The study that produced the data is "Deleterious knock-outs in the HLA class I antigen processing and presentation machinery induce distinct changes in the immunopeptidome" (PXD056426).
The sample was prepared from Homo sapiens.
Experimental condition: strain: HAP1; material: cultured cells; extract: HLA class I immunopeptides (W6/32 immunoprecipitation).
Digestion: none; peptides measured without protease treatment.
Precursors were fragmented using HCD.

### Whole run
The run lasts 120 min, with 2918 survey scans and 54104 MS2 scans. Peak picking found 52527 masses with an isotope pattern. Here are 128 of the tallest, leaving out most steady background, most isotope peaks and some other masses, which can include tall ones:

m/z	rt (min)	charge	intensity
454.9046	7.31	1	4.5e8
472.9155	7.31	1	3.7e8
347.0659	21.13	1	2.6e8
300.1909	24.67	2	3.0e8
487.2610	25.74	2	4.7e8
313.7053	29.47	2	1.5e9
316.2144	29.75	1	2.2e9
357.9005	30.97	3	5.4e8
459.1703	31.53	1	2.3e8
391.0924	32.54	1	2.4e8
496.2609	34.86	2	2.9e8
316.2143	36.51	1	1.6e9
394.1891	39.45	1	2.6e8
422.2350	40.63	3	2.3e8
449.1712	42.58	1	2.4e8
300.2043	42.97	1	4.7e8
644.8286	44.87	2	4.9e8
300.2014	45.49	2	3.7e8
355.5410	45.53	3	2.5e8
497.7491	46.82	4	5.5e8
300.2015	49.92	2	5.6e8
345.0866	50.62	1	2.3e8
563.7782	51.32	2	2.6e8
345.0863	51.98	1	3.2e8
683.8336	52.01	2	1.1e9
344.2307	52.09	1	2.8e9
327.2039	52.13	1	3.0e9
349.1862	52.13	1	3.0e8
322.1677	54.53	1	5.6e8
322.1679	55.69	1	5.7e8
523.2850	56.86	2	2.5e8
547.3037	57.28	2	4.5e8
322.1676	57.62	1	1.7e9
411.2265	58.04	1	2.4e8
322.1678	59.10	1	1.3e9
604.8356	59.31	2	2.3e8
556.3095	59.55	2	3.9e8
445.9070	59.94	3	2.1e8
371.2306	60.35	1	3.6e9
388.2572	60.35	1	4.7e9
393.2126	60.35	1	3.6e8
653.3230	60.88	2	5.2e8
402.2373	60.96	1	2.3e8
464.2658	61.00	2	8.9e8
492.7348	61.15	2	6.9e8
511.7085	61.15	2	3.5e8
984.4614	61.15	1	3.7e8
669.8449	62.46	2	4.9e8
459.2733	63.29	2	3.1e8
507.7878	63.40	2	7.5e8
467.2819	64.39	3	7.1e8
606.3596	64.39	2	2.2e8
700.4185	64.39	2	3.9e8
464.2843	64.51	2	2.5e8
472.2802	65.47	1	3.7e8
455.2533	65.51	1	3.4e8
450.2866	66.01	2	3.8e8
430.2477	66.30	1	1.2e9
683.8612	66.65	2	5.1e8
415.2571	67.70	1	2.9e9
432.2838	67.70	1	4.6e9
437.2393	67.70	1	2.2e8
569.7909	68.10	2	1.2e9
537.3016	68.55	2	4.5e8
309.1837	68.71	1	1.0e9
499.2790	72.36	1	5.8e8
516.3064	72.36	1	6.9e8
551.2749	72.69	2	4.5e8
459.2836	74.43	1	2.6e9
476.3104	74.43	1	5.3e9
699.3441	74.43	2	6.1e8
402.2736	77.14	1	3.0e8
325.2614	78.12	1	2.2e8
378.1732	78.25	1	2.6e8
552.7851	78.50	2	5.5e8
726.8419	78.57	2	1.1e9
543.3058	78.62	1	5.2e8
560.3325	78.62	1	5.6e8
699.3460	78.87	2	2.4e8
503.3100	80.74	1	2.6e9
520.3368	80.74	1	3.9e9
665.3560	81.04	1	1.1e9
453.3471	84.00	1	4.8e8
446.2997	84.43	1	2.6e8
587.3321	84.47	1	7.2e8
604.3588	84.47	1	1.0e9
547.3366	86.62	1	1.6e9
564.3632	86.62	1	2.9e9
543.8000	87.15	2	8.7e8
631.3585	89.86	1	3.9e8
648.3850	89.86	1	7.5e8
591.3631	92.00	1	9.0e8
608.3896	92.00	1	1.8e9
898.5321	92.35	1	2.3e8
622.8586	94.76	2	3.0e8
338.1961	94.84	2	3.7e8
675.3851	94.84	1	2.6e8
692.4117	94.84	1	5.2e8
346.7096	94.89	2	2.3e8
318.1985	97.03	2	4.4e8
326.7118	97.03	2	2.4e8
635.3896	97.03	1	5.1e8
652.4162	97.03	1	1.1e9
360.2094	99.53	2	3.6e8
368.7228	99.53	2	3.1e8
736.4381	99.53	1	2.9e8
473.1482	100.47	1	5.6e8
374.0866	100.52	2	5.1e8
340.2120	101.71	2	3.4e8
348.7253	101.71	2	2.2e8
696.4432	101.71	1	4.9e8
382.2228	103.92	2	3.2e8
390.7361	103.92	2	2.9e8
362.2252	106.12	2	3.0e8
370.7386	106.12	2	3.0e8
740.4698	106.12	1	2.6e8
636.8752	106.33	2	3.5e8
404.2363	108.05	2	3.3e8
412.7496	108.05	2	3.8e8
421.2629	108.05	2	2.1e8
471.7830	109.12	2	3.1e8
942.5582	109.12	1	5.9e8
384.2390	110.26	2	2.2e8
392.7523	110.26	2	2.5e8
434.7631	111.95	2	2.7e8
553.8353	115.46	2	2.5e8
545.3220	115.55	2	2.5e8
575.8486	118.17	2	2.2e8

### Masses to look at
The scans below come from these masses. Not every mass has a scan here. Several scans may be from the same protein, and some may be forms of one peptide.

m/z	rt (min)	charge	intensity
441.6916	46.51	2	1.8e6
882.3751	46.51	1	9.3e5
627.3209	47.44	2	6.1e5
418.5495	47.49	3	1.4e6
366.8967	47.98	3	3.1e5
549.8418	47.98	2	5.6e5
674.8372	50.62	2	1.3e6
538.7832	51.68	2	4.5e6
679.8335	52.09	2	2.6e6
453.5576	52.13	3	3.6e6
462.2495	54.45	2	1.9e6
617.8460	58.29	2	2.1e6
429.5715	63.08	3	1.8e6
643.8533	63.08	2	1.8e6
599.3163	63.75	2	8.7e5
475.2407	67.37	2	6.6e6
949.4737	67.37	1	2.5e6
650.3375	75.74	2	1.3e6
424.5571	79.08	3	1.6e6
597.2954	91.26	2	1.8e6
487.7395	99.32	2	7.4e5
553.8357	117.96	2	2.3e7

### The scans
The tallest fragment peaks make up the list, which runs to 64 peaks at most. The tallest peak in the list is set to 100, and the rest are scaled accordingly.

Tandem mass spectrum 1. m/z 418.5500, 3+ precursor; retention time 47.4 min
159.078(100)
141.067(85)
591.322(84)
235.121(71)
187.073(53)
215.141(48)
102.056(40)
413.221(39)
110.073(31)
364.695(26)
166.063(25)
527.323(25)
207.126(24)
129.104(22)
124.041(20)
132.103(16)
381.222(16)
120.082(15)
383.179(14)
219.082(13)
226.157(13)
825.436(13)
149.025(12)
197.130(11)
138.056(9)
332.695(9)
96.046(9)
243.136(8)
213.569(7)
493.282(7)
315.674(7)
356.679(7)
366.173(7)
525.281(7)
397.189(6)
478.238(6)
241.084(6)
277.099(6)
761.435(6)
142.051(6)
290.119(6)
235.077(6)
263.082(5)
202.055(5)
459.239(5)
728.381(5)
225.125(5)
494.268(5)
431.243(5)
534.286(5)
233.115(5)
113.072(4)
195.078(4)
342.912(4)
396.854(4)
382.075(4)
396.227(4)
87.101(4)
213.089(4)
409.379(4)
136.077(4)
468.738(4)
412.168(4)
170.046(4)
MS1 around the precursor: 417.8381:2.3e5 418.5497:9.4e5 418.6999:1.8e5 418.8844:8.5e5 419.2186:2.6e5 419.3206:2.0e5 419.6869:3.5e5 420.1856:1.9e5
Sequences that fit:
- GEELPHPKSM[Oxidation]L (confident, 99%)
Source protein: Atlastin-2 (ATL2, Q8NHH9) (or a close relative)
Marked peaks: E immonium (102.056) | H immonium (110.073) | y1 (132.103) | a2 (159.078) | b2 (187.073) | y2-CH4SO (215.141) | y6-CH4SO++ (332.695) | y6++ (364.695) | y3 (366.173) | y7-CH4SO++ (381.222) | y7++ (413.221) | y4 (494.268) | y9-H2O++ (525.281) | y5-CH4SO (527.323) | y9++ (534.286) | y5 (591.322) | y6 (728.381) | y7-CH4SO (761.435) | y7 (825.436)

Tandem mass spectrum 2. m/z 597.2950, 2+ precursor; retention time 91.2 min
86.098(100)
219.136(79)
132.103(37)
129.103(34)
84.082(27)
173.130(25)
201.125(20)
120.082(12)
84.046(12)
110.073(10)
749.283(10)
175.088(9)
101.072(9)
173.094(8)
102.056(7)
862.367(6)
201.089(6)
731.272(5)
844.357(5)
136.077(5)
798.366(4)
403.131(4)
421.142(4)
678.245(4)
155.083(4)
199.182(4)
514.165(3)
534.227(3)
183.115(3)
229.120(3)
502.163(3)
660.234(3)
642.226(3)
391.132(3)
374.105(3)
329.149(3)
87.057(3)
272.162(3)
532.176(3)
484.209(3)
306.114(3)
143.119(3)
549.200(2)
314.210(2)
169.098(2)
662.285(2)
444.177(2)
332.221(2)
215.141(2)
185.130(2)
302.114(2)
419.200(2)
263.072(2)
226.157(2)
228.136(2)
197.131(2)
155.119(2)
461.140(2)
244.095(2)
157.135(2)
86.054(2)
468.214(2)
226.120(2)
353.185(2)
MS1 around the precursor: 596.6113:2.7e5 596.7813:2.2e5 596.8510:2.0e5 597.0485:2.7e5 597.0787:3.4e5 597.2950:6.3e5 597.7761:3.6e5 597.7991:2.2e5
Sequences that fit:
- AEQDM[Oxidation]SALISL (confident, 99%)
Source protein: S-adenosylhomocysteine hydrolase-like protein 1 (AHCYL1, O43865)
Marked peaks: E-H2O immonium (84.046) | L/I immonium (86.098) | Q immonium (101.072) | E immonium (102.056) | y1 (132.103) | internal AL-CO (157.135) | a2 (173.094) | internal AL (185.130) | b2 (201.089) | y2-H2O (201.125) | y2 (219.136) | internal QD (244.095) | internal DM[Oxidation] (263.072) | internal SAL (272.162) | internal M[Oxidation]SA (306.114) | y3-H2O (314.210) | b3 (329.149) | y3 (332.221) | internal QDM[Oxidation] (391.132) | internal M[Oxidation]SAL (419.200) | internal DM[Oxidation]SA (421.142) | b4 (444.177) | b6-H2O (660.234) | b6 (678.245) | b7-H2O (731.272) | b7 (749.283) | b8-CH4SO (798.366) | b8-H2O (844.357) | b8 (862.367)

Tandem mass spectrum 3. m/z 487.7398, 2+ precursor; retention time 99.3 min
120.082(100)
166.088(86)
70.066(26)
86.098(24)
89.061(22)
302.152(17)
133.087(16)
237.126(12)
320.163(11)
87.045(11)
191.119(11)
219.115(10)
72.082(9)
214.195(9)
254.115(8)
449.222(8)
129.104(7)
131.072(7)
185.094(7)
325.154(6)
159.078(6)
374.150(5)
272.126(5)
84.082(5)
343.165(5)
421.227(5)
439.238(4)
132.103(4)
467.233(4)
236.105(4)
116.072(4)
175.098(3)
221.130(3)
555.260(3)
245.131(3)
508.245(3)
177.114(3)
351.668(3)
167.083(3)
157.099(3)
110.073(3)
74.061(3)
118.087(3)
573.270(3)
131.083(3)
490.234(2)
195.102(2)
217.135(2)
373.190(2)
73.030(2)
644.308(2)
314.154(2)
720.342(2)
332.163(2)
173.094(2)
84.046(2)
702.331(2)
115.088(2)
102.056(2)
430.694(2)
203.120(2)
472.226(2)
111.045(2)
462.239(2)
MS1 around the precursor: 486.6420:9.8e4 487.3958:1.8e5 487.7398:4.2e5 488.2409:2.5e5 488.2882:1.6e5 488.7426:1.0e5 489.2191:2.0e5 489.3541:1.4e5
Sequences that fit:
- FATFPSSAF (confident, 99%)
Source protein: Dynactin subunit 1 (DCTN1, Q14203)
Marked peaks: P immonium (70.066) | T immonium (74.061) | F immonium (120.082) | internal SA-CO (131.083) | internal PS-CO (157.099) | internal SA (159.078) | y1 (166.088) | internal PS-H2O (167.083) | internal AT (173.094) | internal PS (185.094) | a2 (191.119) | internal FP-CO (217.135) | b2 (219.115) | y2 (237.126) | internal FP (245.131) | internal PSS-H2O (254.115) | internal PSS (272.126) | b3-H2O (302.152) | internal FPS-H2O (314.154) | b3 (320.163) | internal FPS (332.163) | internal PSSA (343.165) | a4 (439.238) | b4-H2O (449.222) | b4 (467.233) | y5-H2O (490.234) | y5 (508.245) | b7-H2O (720.342)

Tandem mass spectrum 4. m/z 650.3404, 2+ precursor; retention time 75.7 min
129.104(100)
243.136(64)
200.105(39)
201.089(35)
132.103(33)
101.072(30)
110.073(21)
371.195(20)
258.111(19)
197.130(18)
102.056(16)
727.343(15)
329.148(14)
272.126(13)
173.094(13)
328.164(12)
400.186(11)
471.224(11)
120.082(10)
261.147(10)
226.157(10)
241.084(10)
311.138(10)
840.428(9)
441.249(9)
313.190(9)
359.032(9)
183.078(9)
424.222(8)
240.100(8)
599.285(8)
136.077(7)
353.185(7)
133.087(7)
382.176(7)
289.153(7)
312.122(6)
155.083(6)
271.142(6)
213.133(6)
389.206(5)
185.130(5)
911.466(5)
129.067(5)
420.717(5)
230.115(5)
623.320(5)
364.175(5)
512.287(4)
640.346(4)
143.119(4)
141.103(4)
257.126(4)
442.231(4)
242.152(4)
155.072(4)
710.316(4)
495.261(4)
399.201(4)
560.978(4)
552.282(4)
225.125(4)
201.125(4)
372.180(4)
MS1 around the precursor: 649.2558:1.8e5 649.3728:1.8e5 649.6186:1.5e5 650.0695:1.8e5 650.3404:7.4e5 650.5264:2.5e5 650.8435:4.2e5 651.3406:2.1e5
Sequences that fit:
- AEAQAQQLAQEL (confident, 99%)
Source protein: UPF0488 protein C8orf33 (C8orf33, Q9H7E9)
Marked peaks: Q immonium (101.072) | E immonium (102.056) | y1 (132.103) | a2 (173.094) | b2-H2O (183.078) | b2 (201.089) | y2-H2O (243.136) | y2 (261.147) | internal AQA (271.142) | b3 (272.126) | internal EAQ-H2O (311.138) | internal QLA (313.190) | internal QAQ (328.164) | internal EAQ (329.148) | y3-H2O (371.195) | y3-NH3 (372.180) | b4-H2O (382.176) | y3 (389.206) | internal AQAQ (399.201) | b4 (400.186) | internal AQQL (441.249) | y4-H2O (442.231) | b5 (471.224) | b6 (599.285) | b7-NH3 (710.316) | b7 (727.343) | b8 (840.428) | b9 (911.466)

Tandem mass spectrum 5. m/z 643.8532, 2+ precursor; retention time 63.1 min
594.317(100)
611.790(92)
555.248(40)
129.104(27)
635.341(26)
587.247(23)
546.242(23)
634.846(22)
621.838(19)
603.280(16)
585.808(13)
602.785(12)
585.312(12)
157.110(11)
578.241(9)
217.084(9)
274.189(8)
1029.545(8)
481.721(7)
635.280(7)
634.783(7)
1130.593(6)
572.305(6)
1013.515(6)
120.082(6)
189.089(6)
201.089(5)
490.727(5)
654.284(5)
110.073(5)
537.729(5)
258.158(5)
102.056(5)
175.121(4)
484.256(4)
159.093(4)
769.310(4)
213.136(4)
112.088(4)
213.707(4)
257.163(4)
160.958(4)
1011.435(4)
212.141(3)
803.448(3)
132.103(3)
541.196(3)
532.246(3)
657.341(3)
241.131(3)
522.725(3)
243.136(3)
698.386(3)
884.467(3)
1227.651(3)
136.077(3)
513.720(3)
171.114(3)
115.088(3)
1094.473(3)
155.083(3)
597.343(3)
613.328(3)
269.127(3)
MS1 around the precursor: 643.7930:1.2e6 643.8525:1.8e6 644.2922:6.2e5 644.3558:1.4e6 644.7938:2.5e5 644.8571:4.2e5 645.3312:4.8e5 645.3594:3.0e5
Sequences that fit:
- RTPELTWERV (confident, 99%)
Source protein: S-adenosylhomocysteine hydrolase-like protein 1 (AHCYL1, O43865) (or a close relative)
Marked peaks: E immonium (102.056) | R-NH3 immonium (112.088) | W immonium (159.093) | b2-NH3 (241.131) | y2-NH3 (257.163) | b2 (258.158) | y2 (274.189) | b4 (484.256) | b9++ (585.312) | b9++ isotope (585.808) | b5 (597.343) | p-H2O++ (634.846) | p-NH3++ (635.341) | b6 (698.386) | y6 (803.448) | b7 (884.467) | b8 (1013.515) | y8 (1029.545) | y9 (1130.593)

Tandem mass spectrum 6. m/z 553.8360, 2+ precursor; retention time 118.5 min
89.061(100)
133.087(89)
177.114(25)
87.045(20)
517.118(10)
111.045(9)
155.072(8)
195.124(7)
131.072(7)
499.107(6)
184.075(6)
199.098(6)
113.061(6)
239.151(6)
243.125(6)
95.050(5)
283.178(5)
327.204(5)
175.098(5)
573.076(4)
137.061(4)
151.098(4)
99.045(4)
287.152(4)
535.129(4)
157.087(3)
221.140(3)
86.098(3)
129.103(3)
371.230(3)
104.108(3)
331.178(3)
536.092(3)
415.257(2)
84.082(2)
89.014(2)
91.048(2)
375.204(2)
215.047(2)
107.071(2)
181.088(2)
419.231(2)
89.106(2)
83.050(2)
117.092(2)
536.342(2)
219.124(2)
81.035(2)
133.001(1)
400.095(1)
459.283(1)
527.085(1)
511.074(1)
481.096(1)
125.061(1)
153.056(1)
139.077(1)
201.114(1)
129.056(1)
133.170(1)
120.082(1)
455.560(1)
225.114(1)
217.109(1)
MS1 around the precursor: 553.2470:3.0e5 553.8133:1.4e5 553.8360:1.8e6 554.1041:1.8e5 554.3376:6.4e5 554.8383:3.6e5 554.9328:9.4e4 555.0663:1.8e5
Sequences that fit: no confident match

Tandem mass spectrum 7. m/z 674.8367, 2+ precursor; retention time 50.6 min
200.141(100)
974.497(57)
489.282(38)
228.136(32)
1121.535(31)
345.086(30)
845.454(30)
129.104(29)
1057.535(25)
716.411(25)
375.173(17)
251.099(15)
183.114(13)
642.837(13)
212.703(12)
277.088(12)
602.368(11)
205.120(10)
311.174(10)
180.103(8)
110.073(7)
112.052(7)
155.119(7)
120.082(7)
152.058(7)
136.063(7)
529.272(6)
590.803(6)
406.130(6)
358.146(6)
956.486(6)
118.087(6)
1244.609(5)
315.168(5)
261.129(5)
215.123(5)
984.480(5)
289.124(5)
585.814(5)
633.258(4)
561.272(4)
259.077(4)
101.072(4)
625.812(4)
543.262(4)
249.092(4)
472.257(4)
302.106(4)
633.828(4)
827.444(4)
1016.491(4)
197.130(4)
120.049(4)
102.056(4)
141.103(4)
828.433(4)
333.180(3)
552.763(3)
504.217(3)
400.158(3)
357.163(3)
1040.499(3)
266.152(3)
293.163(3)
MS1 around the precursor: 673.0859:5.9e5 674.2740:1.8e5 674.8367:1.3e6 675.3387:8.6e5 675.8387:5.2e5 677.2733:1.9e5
Sequences that fit:
- NLM[Oxidation]EENIRQSV (confident, 99%)
Source protein: Atlastin-2 (ATL2, Q8NHH9)
Marked peaks: Q immonium (101.072) | E immonium (102.056) | y1 (118.087) | a2 (200.141) | y2 (205.120) | b2 (228.136) | internal M[Oxidation]E-CO (249.092) | internal M[Oxidation]E-H2O (259.077) | internal LM[Oxidation] (261.129) | internal M[Oxidation]E (277.088) | b3-CH4SO (311.174) | y3-H2O (315.168) | y3 (333.180) | b3-H2O (357.163) | b3-NH3 (358.146) | b3 (375.173) | internal M[Oxidation]EE (406.130) | y4-NH3 (472.257) | y4 (489.282) | b4 (504.217) | y9-CH4SO++ (529.272) | y9-NH3++ (552.763) | y9++ (561.272) | y5 (602.368) | b5 (633.258) | p-CH4SO++ (642.837) | y6 (716.411) | y7-H2O (827.444) | y7-NH3 (828.433) | y7 (845.454) | y8-H2O (956.486) | y8 (974.497) | b8 (1016.491) | y9-CH4SO (1057.535) | y9 (1121.535)

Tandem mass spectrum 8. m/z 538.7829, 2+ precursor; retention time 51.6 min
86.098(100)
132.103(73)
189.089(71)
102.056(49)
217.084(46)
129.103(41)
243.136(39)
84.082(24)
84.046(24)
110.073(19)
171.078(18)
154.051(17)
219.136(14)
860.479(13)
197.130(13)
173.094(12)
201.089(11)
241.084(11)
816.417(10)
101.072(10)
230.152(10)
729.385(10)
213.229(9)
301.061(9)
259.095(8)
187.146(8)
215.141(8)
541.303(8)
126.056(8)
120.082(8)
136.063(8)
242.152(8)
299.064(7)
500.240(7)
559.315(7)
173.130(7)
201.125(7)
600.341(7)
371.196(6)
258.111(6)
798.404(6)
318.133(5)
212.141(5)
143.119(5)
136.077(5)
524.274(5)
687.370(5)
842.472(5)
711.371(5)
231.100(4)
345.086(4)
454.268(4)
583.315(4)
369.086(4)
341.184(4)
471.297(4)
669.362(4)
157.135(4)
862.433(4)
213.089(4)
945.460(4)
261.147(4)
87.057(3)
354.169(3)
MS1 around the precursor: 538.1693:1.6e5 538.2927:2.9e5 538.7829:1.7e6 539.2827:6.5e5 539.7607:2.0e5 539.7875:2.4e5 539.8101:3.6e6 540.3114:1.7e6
Sequences that fit:
- SETKLQEEL (confident, 99%)
Source protein: Hyaluronan mediated motility receptor (HMMR, O75330)
Marked peaks: E-H2O immonium (84.046) | K-NH3 immonium (84.082) | L/I immonium (86.098) | Q immonium (101.072) | E immonium (102.056) | y1 (132.103) | a2 (189.089) | internal TK-H2O (212.141) | internal ET-H2O (213.089) | b2 (217.084) | internal TK (230.152) | internal ET (231.100) | internal EE-H2O (241.084) | internal LQ (242.152) | y2-H2O (243.136) | internal QE (258.111) | internal EE (259.095) | y2 (261.147) | b3 (318.133) | internal LQE (371.196) | internal TKLQ (471.297) | y4-H2O (500.240) | b5-H2O (541.303) | b5 (559.315) | b6-H2O (669.362) | b6 (687.370) | b7-H2O (798.404) | b7 (816.417) | y7-H2O (842.472) | y7 (860.479) | b8 (945.460)

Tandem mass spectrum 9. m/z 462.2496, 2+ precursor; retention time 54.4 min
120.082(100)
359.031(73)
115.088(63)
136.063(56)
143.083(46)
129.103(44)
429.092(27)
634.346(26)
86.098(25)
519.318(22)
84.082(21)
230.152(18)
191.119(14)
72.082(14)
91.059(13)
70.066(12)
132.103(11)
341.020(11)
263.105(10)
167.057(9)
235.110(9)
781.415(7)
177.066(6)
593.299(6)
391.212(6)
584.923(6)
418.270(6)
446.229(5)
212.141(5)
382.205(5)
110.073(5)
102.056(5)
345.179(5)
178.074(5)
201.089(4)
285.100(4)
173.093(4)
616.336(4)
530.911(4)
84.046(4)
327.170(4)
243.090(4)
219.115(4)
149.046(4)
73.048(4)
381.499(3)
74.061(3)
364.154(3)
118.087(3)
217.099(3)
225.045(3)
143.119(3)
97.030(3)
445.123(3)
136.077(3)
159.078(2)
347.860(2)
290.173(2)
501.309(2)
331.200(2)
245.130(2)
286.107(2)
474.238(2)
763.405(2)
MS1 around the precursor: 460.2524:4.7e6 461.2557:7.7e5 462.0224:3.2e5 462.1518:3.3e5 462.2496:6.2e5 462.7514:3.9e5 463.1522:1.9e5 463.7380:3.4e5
Sequences that fit:
- AAFDTKTGL (confident, 99%)
Source protein: Mitogen-activated protein kinase 14 (MAPK14, Q16539)
Marked peaks: T immonium (74.061) | K-NH3 immonium (84.082) | L/I immonium (86.098) | a2 (115.088) | F immonium (120.082) | y1 (132.103) | b2 (143.083) | internal TG (159.078) | internal AF-CO (191.119) | internal TK-H2O (212.141) | internal AF (219.115) | internal TK (230.152) | internal FD-CO (235.110) | internal FD (263.105) | y3 (290.173) | internal DTK-H2O (327.170) | internal TKT (331.200) | internal DTK (345.179) | internal FDT (364.154) | y7-H2O++ (382.205) | y7++ (391.212) | y4 (418.270) | internal DTKT (446.229) | y5-H2O (501.309) | y5 (519.318) | y6-H2O (616.336) | y6 (634.346) | y7-H2O (763.405) | y7 (781.415)

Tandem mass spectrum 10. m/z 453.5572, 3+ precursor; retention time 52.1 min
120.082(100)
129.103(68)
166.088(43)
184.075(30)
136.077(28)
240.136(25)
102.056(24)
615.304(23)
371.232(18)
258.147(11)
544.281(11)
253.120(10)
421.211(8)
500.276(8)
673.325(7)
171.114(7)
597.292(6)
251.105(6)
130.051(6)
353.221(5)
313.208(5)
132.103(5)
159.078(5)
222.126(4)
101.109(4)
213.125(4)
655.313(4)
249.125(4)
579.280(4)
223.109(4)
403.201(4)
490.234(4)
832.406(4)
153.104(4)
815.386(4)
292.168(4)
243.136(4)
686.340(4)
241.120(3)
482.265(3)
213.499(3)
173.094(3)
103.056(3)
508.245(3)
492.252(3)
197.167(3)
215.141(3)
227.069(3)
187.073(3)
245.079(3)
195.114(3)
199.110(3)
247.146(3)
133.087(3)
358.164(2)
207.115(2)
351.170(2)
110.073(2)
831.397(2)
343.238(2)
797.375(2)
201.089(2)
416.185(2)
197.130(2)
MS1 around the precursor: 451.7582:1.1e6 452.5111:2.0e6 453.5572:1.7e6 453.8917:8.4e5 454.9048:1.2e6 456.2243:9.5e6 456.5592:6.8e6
Sequences that fit:
- KEIEDAEKYSF (confident, 99%)
Source protein: S-adenosylhomocysteine hydrolase-like protein 1 (AHCYL1, O43865)
Marked peaks: a1 (101.109) | E immonium (102.056) | F immonium (120.082) | Y immonium (136.077) | internal DA-CO (159.078) | y1 (166.088) | internal AE-CO (173.094) | internal DA (187.073) | internal AE (201.089) | internal EI-CO (215.141) | internal YS-CO (223.109) | internal ED-H2O (227.069) | b2-H2O (240.136) | b2-NH3 (241.120) | internal EI (243.136) | internal ED (245.079) | internal YS (251.105) | y2 (253.120) | b2 (258.147) | internal KY (292.168) | a3 (343.238) | b3-H2O (353.221) | internal IED (358.164) | b3 (371.232) | internal EKY-H2O (403.201) | y3 (416.185) | internal EKY (421.211) | b4-H2O (482.265) | internal AEKY (492.252) | b4 (500.276) | internal EKYS (508.245) | y4 (544.281) | b10++ (597.292) | b5 (615.304) | y5-H2O (655.313) | y5 (673.325) | b6 (686.340) | b7-H2O (797.375) | b7 (815.386)

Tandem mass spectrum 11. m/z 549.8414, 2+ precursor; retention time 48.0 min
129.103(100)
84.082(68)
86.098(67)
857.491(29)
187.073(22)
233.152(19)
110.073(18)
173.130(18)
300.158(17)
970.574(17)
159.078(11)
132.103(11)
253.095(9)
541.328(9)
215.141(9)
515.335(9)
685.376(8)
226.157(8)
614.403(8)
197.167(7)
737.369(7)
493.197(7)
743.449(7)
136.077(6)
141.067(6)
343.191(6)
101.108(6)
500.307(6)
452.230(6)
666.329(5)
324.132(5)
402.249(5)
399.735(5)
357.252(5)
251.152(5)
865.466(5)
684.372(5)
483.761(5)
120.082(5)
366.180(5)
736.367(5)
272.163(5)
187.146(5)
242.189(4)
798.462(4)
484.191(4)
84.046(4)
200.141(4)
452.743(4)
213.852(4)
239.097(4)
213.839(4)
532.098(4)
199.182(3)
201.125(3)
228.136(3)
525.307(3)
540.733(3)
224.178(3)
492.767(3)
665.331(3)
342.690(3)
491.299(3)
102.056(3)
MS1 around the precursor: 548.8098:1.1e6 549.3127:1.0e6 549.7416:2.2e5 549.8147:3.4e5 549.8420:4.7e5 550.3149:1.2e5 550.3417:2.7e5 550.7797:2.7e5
Sequences that fit:
- KLNEVIRQV (confident, 99%)
Source protein: S-adenosylhomocysteine hydrolase-like protein 1 (AHCYL1, O43865) (or a close relative)
Marked peaks: E-H2O immonium (84.046) | K-NH3 immonium (84.082) | L/I immonium (86.098) | a1 (101.108) | E immonium (102.056) | b2-H2O (224.178) | y2-H2O (228.136) | b2 (242.189) | y3 (402.249) | b8++ (491.299) | y4 (515.335) | p-NH3++ (541.328) | y5 (614.403) | y6 (743.449) | y7 (857.491) | y8 (970.574)
Probably co-isolated: GEILHDAKTL [z=2] - y1 (132.103) | b2 (187.073) | y2 (233.152) | b3 (300.158) | b6 (665.331) | y6 (684.372) | b7 (736.367)

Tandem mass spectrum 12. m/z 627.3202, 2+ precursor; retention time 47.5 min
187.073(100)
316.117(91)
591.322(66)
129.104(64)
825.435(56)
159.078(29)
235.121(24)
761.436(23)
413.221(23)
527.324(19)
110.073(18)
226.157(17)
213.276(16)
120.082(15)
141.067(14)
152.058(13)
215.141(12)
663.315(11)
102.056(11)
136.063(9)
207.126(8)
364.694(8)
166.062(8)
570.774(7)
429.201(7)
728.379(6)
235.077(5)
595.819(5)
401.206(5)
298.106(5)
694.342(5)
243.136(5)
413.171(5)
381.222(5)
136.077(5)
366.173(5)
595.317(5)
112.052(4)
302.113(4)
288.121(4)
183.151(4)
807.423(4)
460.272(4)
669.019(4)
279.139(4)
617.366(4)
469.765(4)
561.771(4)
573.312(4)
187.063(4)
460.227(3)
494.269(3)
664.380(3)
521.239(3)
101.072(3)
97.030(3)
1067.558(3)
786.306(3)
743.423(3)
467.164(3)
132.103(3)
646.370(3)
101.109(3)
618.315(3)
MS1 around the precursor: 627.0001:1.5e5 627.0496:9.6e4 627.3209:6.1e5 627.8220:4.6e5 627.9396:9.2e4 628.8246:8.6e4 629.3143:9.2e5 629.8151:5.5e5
Same neutral mass as scan 1, at another charge and at about the same time. Shared peaks include scan 1's y1, y3, y4, y5, y6, y6++, y7 and y7++.
Sequences that fit:
- GEELPHPKSM[Oxidation]L (confident, 99%)
Source protein: Atlastin-2 (ATL2, Q8NHH9) (or a close relative)
Marked peaks: K immonium (101.109) | E immonium (102.056) | H immonium (110.073) | y1 (132.103) | a2 (159.078) | b2 (187.073) | internal PH-CO (207.126) | y2-CH4SO (215.141) | internal PK (226.157) | internal SM[Oxidation] (235.077) | internal PH (235.121) | internal EL (243.136) | y2 (279.139) | a3 (288.121) | b3-H2O (298.106) | b3 (316.117) | y6++ (364.694) | y3 (366.173) | y7-CH4SO++ (381.222) | a4 (401.206) | y7++ (413.221) | b4 (429.201) | internal PKSM[Oxidation] (460.227) | internal PHPK (460.272) | y8++ (469.765) | y4 (494.269) | y5-CH4SO (527.324) | b10++ (561.771) | y5-H2O (573.312) | y5 (591.322) | p-CH4SO++ (595.317) | p-CH4SO++ isotope (595.819) | p-H2O++ (618.315) | b6 (663.315) | y6-CH4SO (664.380) | internal PHPKSM[Oxidation] (694.342) | y6 (728.379) | y7-CH4SO (761.436) | y7-H2O (807.423) | y7 (825.435) | y9 (1067.558)

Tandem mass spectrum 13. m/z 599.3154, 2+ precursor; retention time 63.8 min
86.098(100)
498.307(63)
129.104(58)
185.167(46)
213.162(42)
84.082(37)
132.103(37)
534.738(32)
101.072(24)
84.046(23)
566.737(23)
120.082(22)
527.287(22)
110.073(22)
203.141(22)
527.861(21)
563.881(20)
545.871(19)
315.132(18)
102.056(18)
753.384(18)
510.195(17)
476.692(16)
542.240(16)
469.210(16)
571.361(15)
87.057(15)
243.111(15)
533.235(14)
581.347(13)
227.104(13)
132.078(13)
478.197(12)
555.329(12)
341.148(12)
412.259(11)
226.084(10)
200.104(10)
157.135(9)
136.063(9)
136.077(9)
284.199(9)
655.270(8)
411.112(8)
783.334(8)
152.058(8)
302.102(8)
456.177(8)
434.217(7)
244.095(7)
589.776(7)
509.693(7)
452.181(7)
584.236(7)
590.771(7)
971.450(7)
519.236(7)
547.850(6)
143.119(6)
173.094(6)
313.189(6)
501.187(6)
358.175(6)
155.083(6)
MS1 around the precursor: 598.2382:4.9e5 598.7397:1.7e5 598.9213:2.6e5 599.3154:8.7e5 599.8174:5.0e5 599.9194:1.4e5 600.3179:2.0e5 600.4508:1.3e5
Sequences that fit:
- VLAQDPENQAL (confident, 99%)
Source protein: Ribonuclease P protein subunit p21 (RPP21, Q9H633)
Marked peaks: E-H2O immonium (84.046) | L/I immonium (86.098) | N immonium (87.057) | Q immonium (101.072) | E immonium (102.056) | y1 (132.103) | a2 (185.167) | y2 (203.141) | b2 (213.162) | b3 (284.199) | y3-H2O (313.189) | internal AQD (315.132) | internal QDP (341.148) | b4 (412.259) | internal DPEN (456.177) | internal PENQ (469.210) | b5 (527.287) | b7 (753.384)

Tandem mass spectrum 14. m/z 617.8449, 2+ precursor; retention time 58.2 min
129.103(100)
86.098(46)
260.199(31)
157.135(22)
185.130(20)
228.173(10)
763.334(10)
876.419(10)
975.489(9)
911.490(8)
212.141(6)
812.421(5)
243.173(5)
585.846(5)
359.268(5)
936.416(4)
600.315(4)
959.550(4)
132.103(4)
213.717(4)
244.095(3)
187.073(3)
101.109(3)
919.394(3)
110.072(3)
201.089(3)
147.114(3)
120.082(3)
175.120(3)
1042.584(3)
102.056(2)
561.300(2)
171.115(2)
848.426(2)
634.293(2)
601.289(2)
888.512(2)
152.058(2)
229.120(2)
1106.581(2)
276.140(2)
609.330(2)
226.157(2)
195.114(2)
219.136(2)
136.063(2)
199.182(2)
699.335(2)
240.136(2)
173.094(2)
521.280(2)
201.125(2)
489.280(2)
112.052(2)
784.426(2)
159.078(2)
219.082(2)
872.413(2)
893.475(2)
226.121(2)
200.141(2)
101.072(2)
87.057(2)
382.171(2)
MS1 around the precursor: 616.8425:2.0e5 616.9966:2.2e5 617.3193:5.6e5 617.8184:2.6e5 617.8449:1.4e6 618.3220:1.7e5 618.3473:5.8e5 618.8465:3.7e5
Sequences that fit:
- KM[Oxidation]ATADEIVKL (confident, 99%)
Source protein: Triokinase/FMN cyclase (TKFC, Q3LXA3)
Marked peaks: L/I immonium (86.098) | a1 (101.109) | E immonium (102.056) | y1 (132.103) | b2-CH4SO (212.141) | y2-NH3 (243.173) | y2 (260.199) | b2 (276.140) | y3 (359.268) | b7++ (382.171) | p-CH4SO++ (585.846) | p-NH3++ (609.330) | b6 (634.293) | b7-CH4SO (699.335) | b7 (763.334) | b8-CH4SO (812.421) | a8 (848.426) | b8 (876.419) | y8 (888.512) | b9-CH4SO (911.490) | y9 (959.550) | b9 (975.489) | y10-CH4SO (1042.584) | y10 (1106.581)

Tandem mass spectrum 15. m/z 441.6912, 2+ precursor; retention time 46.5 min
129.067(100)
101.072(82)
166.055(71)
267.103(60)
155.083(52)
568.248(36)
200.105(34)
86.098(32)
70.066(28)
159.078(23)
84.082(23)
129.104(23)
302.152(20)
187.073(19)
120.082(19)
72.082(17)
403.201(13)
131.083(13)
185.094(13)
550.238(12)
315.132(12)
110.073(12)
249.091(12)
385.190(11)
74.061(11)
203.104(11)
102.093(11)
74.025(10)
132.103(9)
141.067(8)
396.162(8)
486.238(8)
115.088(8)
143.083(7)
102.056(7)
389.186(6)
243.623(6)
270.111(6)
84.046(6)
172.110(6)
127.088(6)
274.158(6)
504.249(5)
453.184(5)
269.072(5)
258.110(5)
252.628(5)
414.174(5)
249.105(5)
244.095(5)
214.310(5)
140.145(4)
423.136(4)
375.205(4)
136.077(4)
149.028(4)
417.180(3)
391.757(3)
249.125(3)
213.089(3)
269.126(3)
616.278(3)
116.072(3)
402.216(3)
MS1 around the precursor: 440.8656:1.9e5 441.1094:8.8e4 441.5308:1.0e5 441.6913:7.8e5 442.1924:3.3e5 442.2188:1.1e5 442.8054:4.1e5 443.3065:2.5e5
Sequences that fit:
- GAADPGFTM[Oxidation] (confident, 99%)
Source protein: Leucine-rich repeat and calponin homology domain-containing protein 2 (LRCH2, Q5VUJ6)
Marked peaks: P immonium (70.066) | T immonium (74.061) | a2 (101.072) | y1-CH4SO (102.056) | internal AA-CO (115.088) | F immonium (120.082) | internal PG-CO (127.088) | b2 (129.067) | internal AA (143.083) | internal PG (155.083) | internal AD-CO (159.078) | y1 (166.055) | a3 (172.110) | internal DP-CO (185.094) | internal AD (187.073) | b3 (200.105) | y2-CH4SO (203.104) | internal DP (213.089) | y2-H2O (249.091) | internal FT (249.125) | internal AAD (258.110) | y2 (267.103) | internal DPG (270.111) | internal PGF (302.152) | b4 (315.132) | y3-H2O (396.162) | internal PGFT (403.201) | y3 (414.174) | internal DPGF (417.180) | y4-H2O (453.184) | y5-CH4SO (504.249) | y5-H2O (550.238) | y5 (568.248) | b7 (616.278)

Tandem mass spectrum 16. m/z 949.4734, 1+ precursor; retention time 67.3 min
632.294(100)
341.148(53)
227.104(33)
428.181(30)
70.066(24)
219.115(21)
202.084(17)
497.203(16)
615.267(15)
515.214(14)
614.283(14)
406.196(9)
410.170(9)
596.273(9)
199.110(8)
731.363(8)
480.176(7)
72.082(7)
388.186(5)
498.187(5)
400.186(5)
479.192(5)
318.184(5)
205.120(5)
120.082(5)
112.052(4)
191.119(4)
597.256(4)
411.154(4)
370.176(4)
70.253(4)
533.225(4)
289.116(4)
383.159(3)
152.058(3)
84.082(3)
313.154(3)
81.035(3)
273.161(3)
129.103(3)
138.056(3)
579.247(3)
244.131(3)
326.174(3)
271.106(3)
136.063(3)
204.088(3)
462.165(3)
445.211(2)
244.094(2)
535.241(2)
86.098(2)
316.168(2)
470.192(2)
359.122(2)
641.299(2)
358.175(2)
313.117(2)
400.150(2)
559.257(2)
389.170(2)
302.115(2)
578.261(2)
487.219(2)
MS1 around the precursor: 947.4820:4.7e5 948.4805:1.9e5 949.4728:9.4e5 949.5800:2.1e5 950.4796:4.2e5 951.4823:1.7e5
Sequences that fit:
- FAVPENSSV (confident, 99%)
Source protein: Ubiquilin-1 (UBQLN1, Q9UMX0) (or a close relative)
Marked peaks: P immonium (70.066) | V immonium (72.082) | F immonium (120.082) | a2 (191.119) | internal PE-CO (199.110) | internal NS (202.084) | y2 (205.120) | b2 (219.115) | internal PE (227.104) | internal EN (244.094) | internal NSS-H2O (271.106) | internal NSS (289.116) | b3 (318.184) | internal VPE (326.174) | internal PEN (341.148) | y4-H2O (388.186) | y4-NH3 (389.170) | y4 (406.196) | internal PENS (428.181) | internal PENSS (515.214) | y5 (535.241) | y6-H2O (614.283) | y6-NH3 (615.267) | y6 (632.294) | b6-NH3 (641.299) | y7 (731.363)

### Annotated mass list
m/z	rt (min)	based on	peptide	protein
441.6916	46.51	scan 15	GAADPGFTM[Oxidation]	LRCH2
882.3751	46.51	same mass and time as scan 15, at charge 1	GAADPGFTM[Oxidation]	LRCH2
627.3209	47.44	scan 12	GEELPHPKSM[Oxidation]L	ATL2 (or a close relative)
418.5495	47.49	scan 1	GEELPHPKSM[Oxidation]L	ATL2 (or a close relative)
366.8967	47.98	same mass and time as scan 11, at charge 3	KLNEVIRQV	AHCYL1 (or a close relative)
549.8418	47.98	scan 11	KLNEVIRQV	AHCYL1 (or a close relative)
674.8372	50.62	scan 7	NLM[Oxidation]EENIRQSV	ATL2
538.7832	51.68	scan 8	SETKLQEEL	HMMR
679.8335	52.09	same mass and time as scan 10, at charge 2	KEIEDAEKYSF	AHCYL1
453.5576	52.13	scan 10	KEIEDAEKYSF	AHCYL1
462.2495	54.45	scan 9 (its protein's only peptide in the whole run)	AAFDTKTGL	MAPK14 (rests on one peptide)
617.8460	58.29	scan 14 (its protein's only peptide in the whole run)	KM[Oxidation]ATADEIVKL	TKFC (rests on one peptide)
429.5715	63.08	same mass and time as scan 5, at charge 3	RTPELTWERV	AHCYL1 (or a close relative)
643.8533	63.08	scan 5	RTPELTWERV	AHCYL1 (or a close relative)
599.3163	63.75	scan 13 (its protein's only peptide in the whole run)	VLAQDPENQAL	RPP21 (rests on one peptide)
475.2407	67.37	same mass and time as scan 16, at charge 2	FAVPENSSV	UBQLN1 (or a close relative)
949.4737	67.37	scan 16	FAVPENSSV	UBQLN1 (or a close relative)
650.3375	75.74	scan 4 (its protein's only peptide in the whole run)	AEAQAQQLAQEL	C8orf33 (rests on one peptide)
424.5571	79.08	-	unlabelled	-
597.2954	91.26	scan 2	AEQDM[Oxidation]SALISL	AHCYL1
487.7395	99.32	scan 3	FATFPSSAF	DCTN1
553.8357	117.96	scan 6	unlabelled	-

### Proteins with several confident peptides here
- Scans 1, 7 and 12: 2 peptides of Atlastin-2 (ATL2, Q8NHH9). These scans cover residues 365-375 and 552-562 of its 583 residues. 1 of the peptides could also come from a close relative.
- Scans 2, 5, 10 and 11: 4 peptides of S-adenosylhomocysteine hydrolase-like protein 1 (AHCYL1, O43865). These scans cover residues 20-30, 123-133, 359-367 and 410-419 of its 530 residues. 2 of the peptides could also come from a close relative.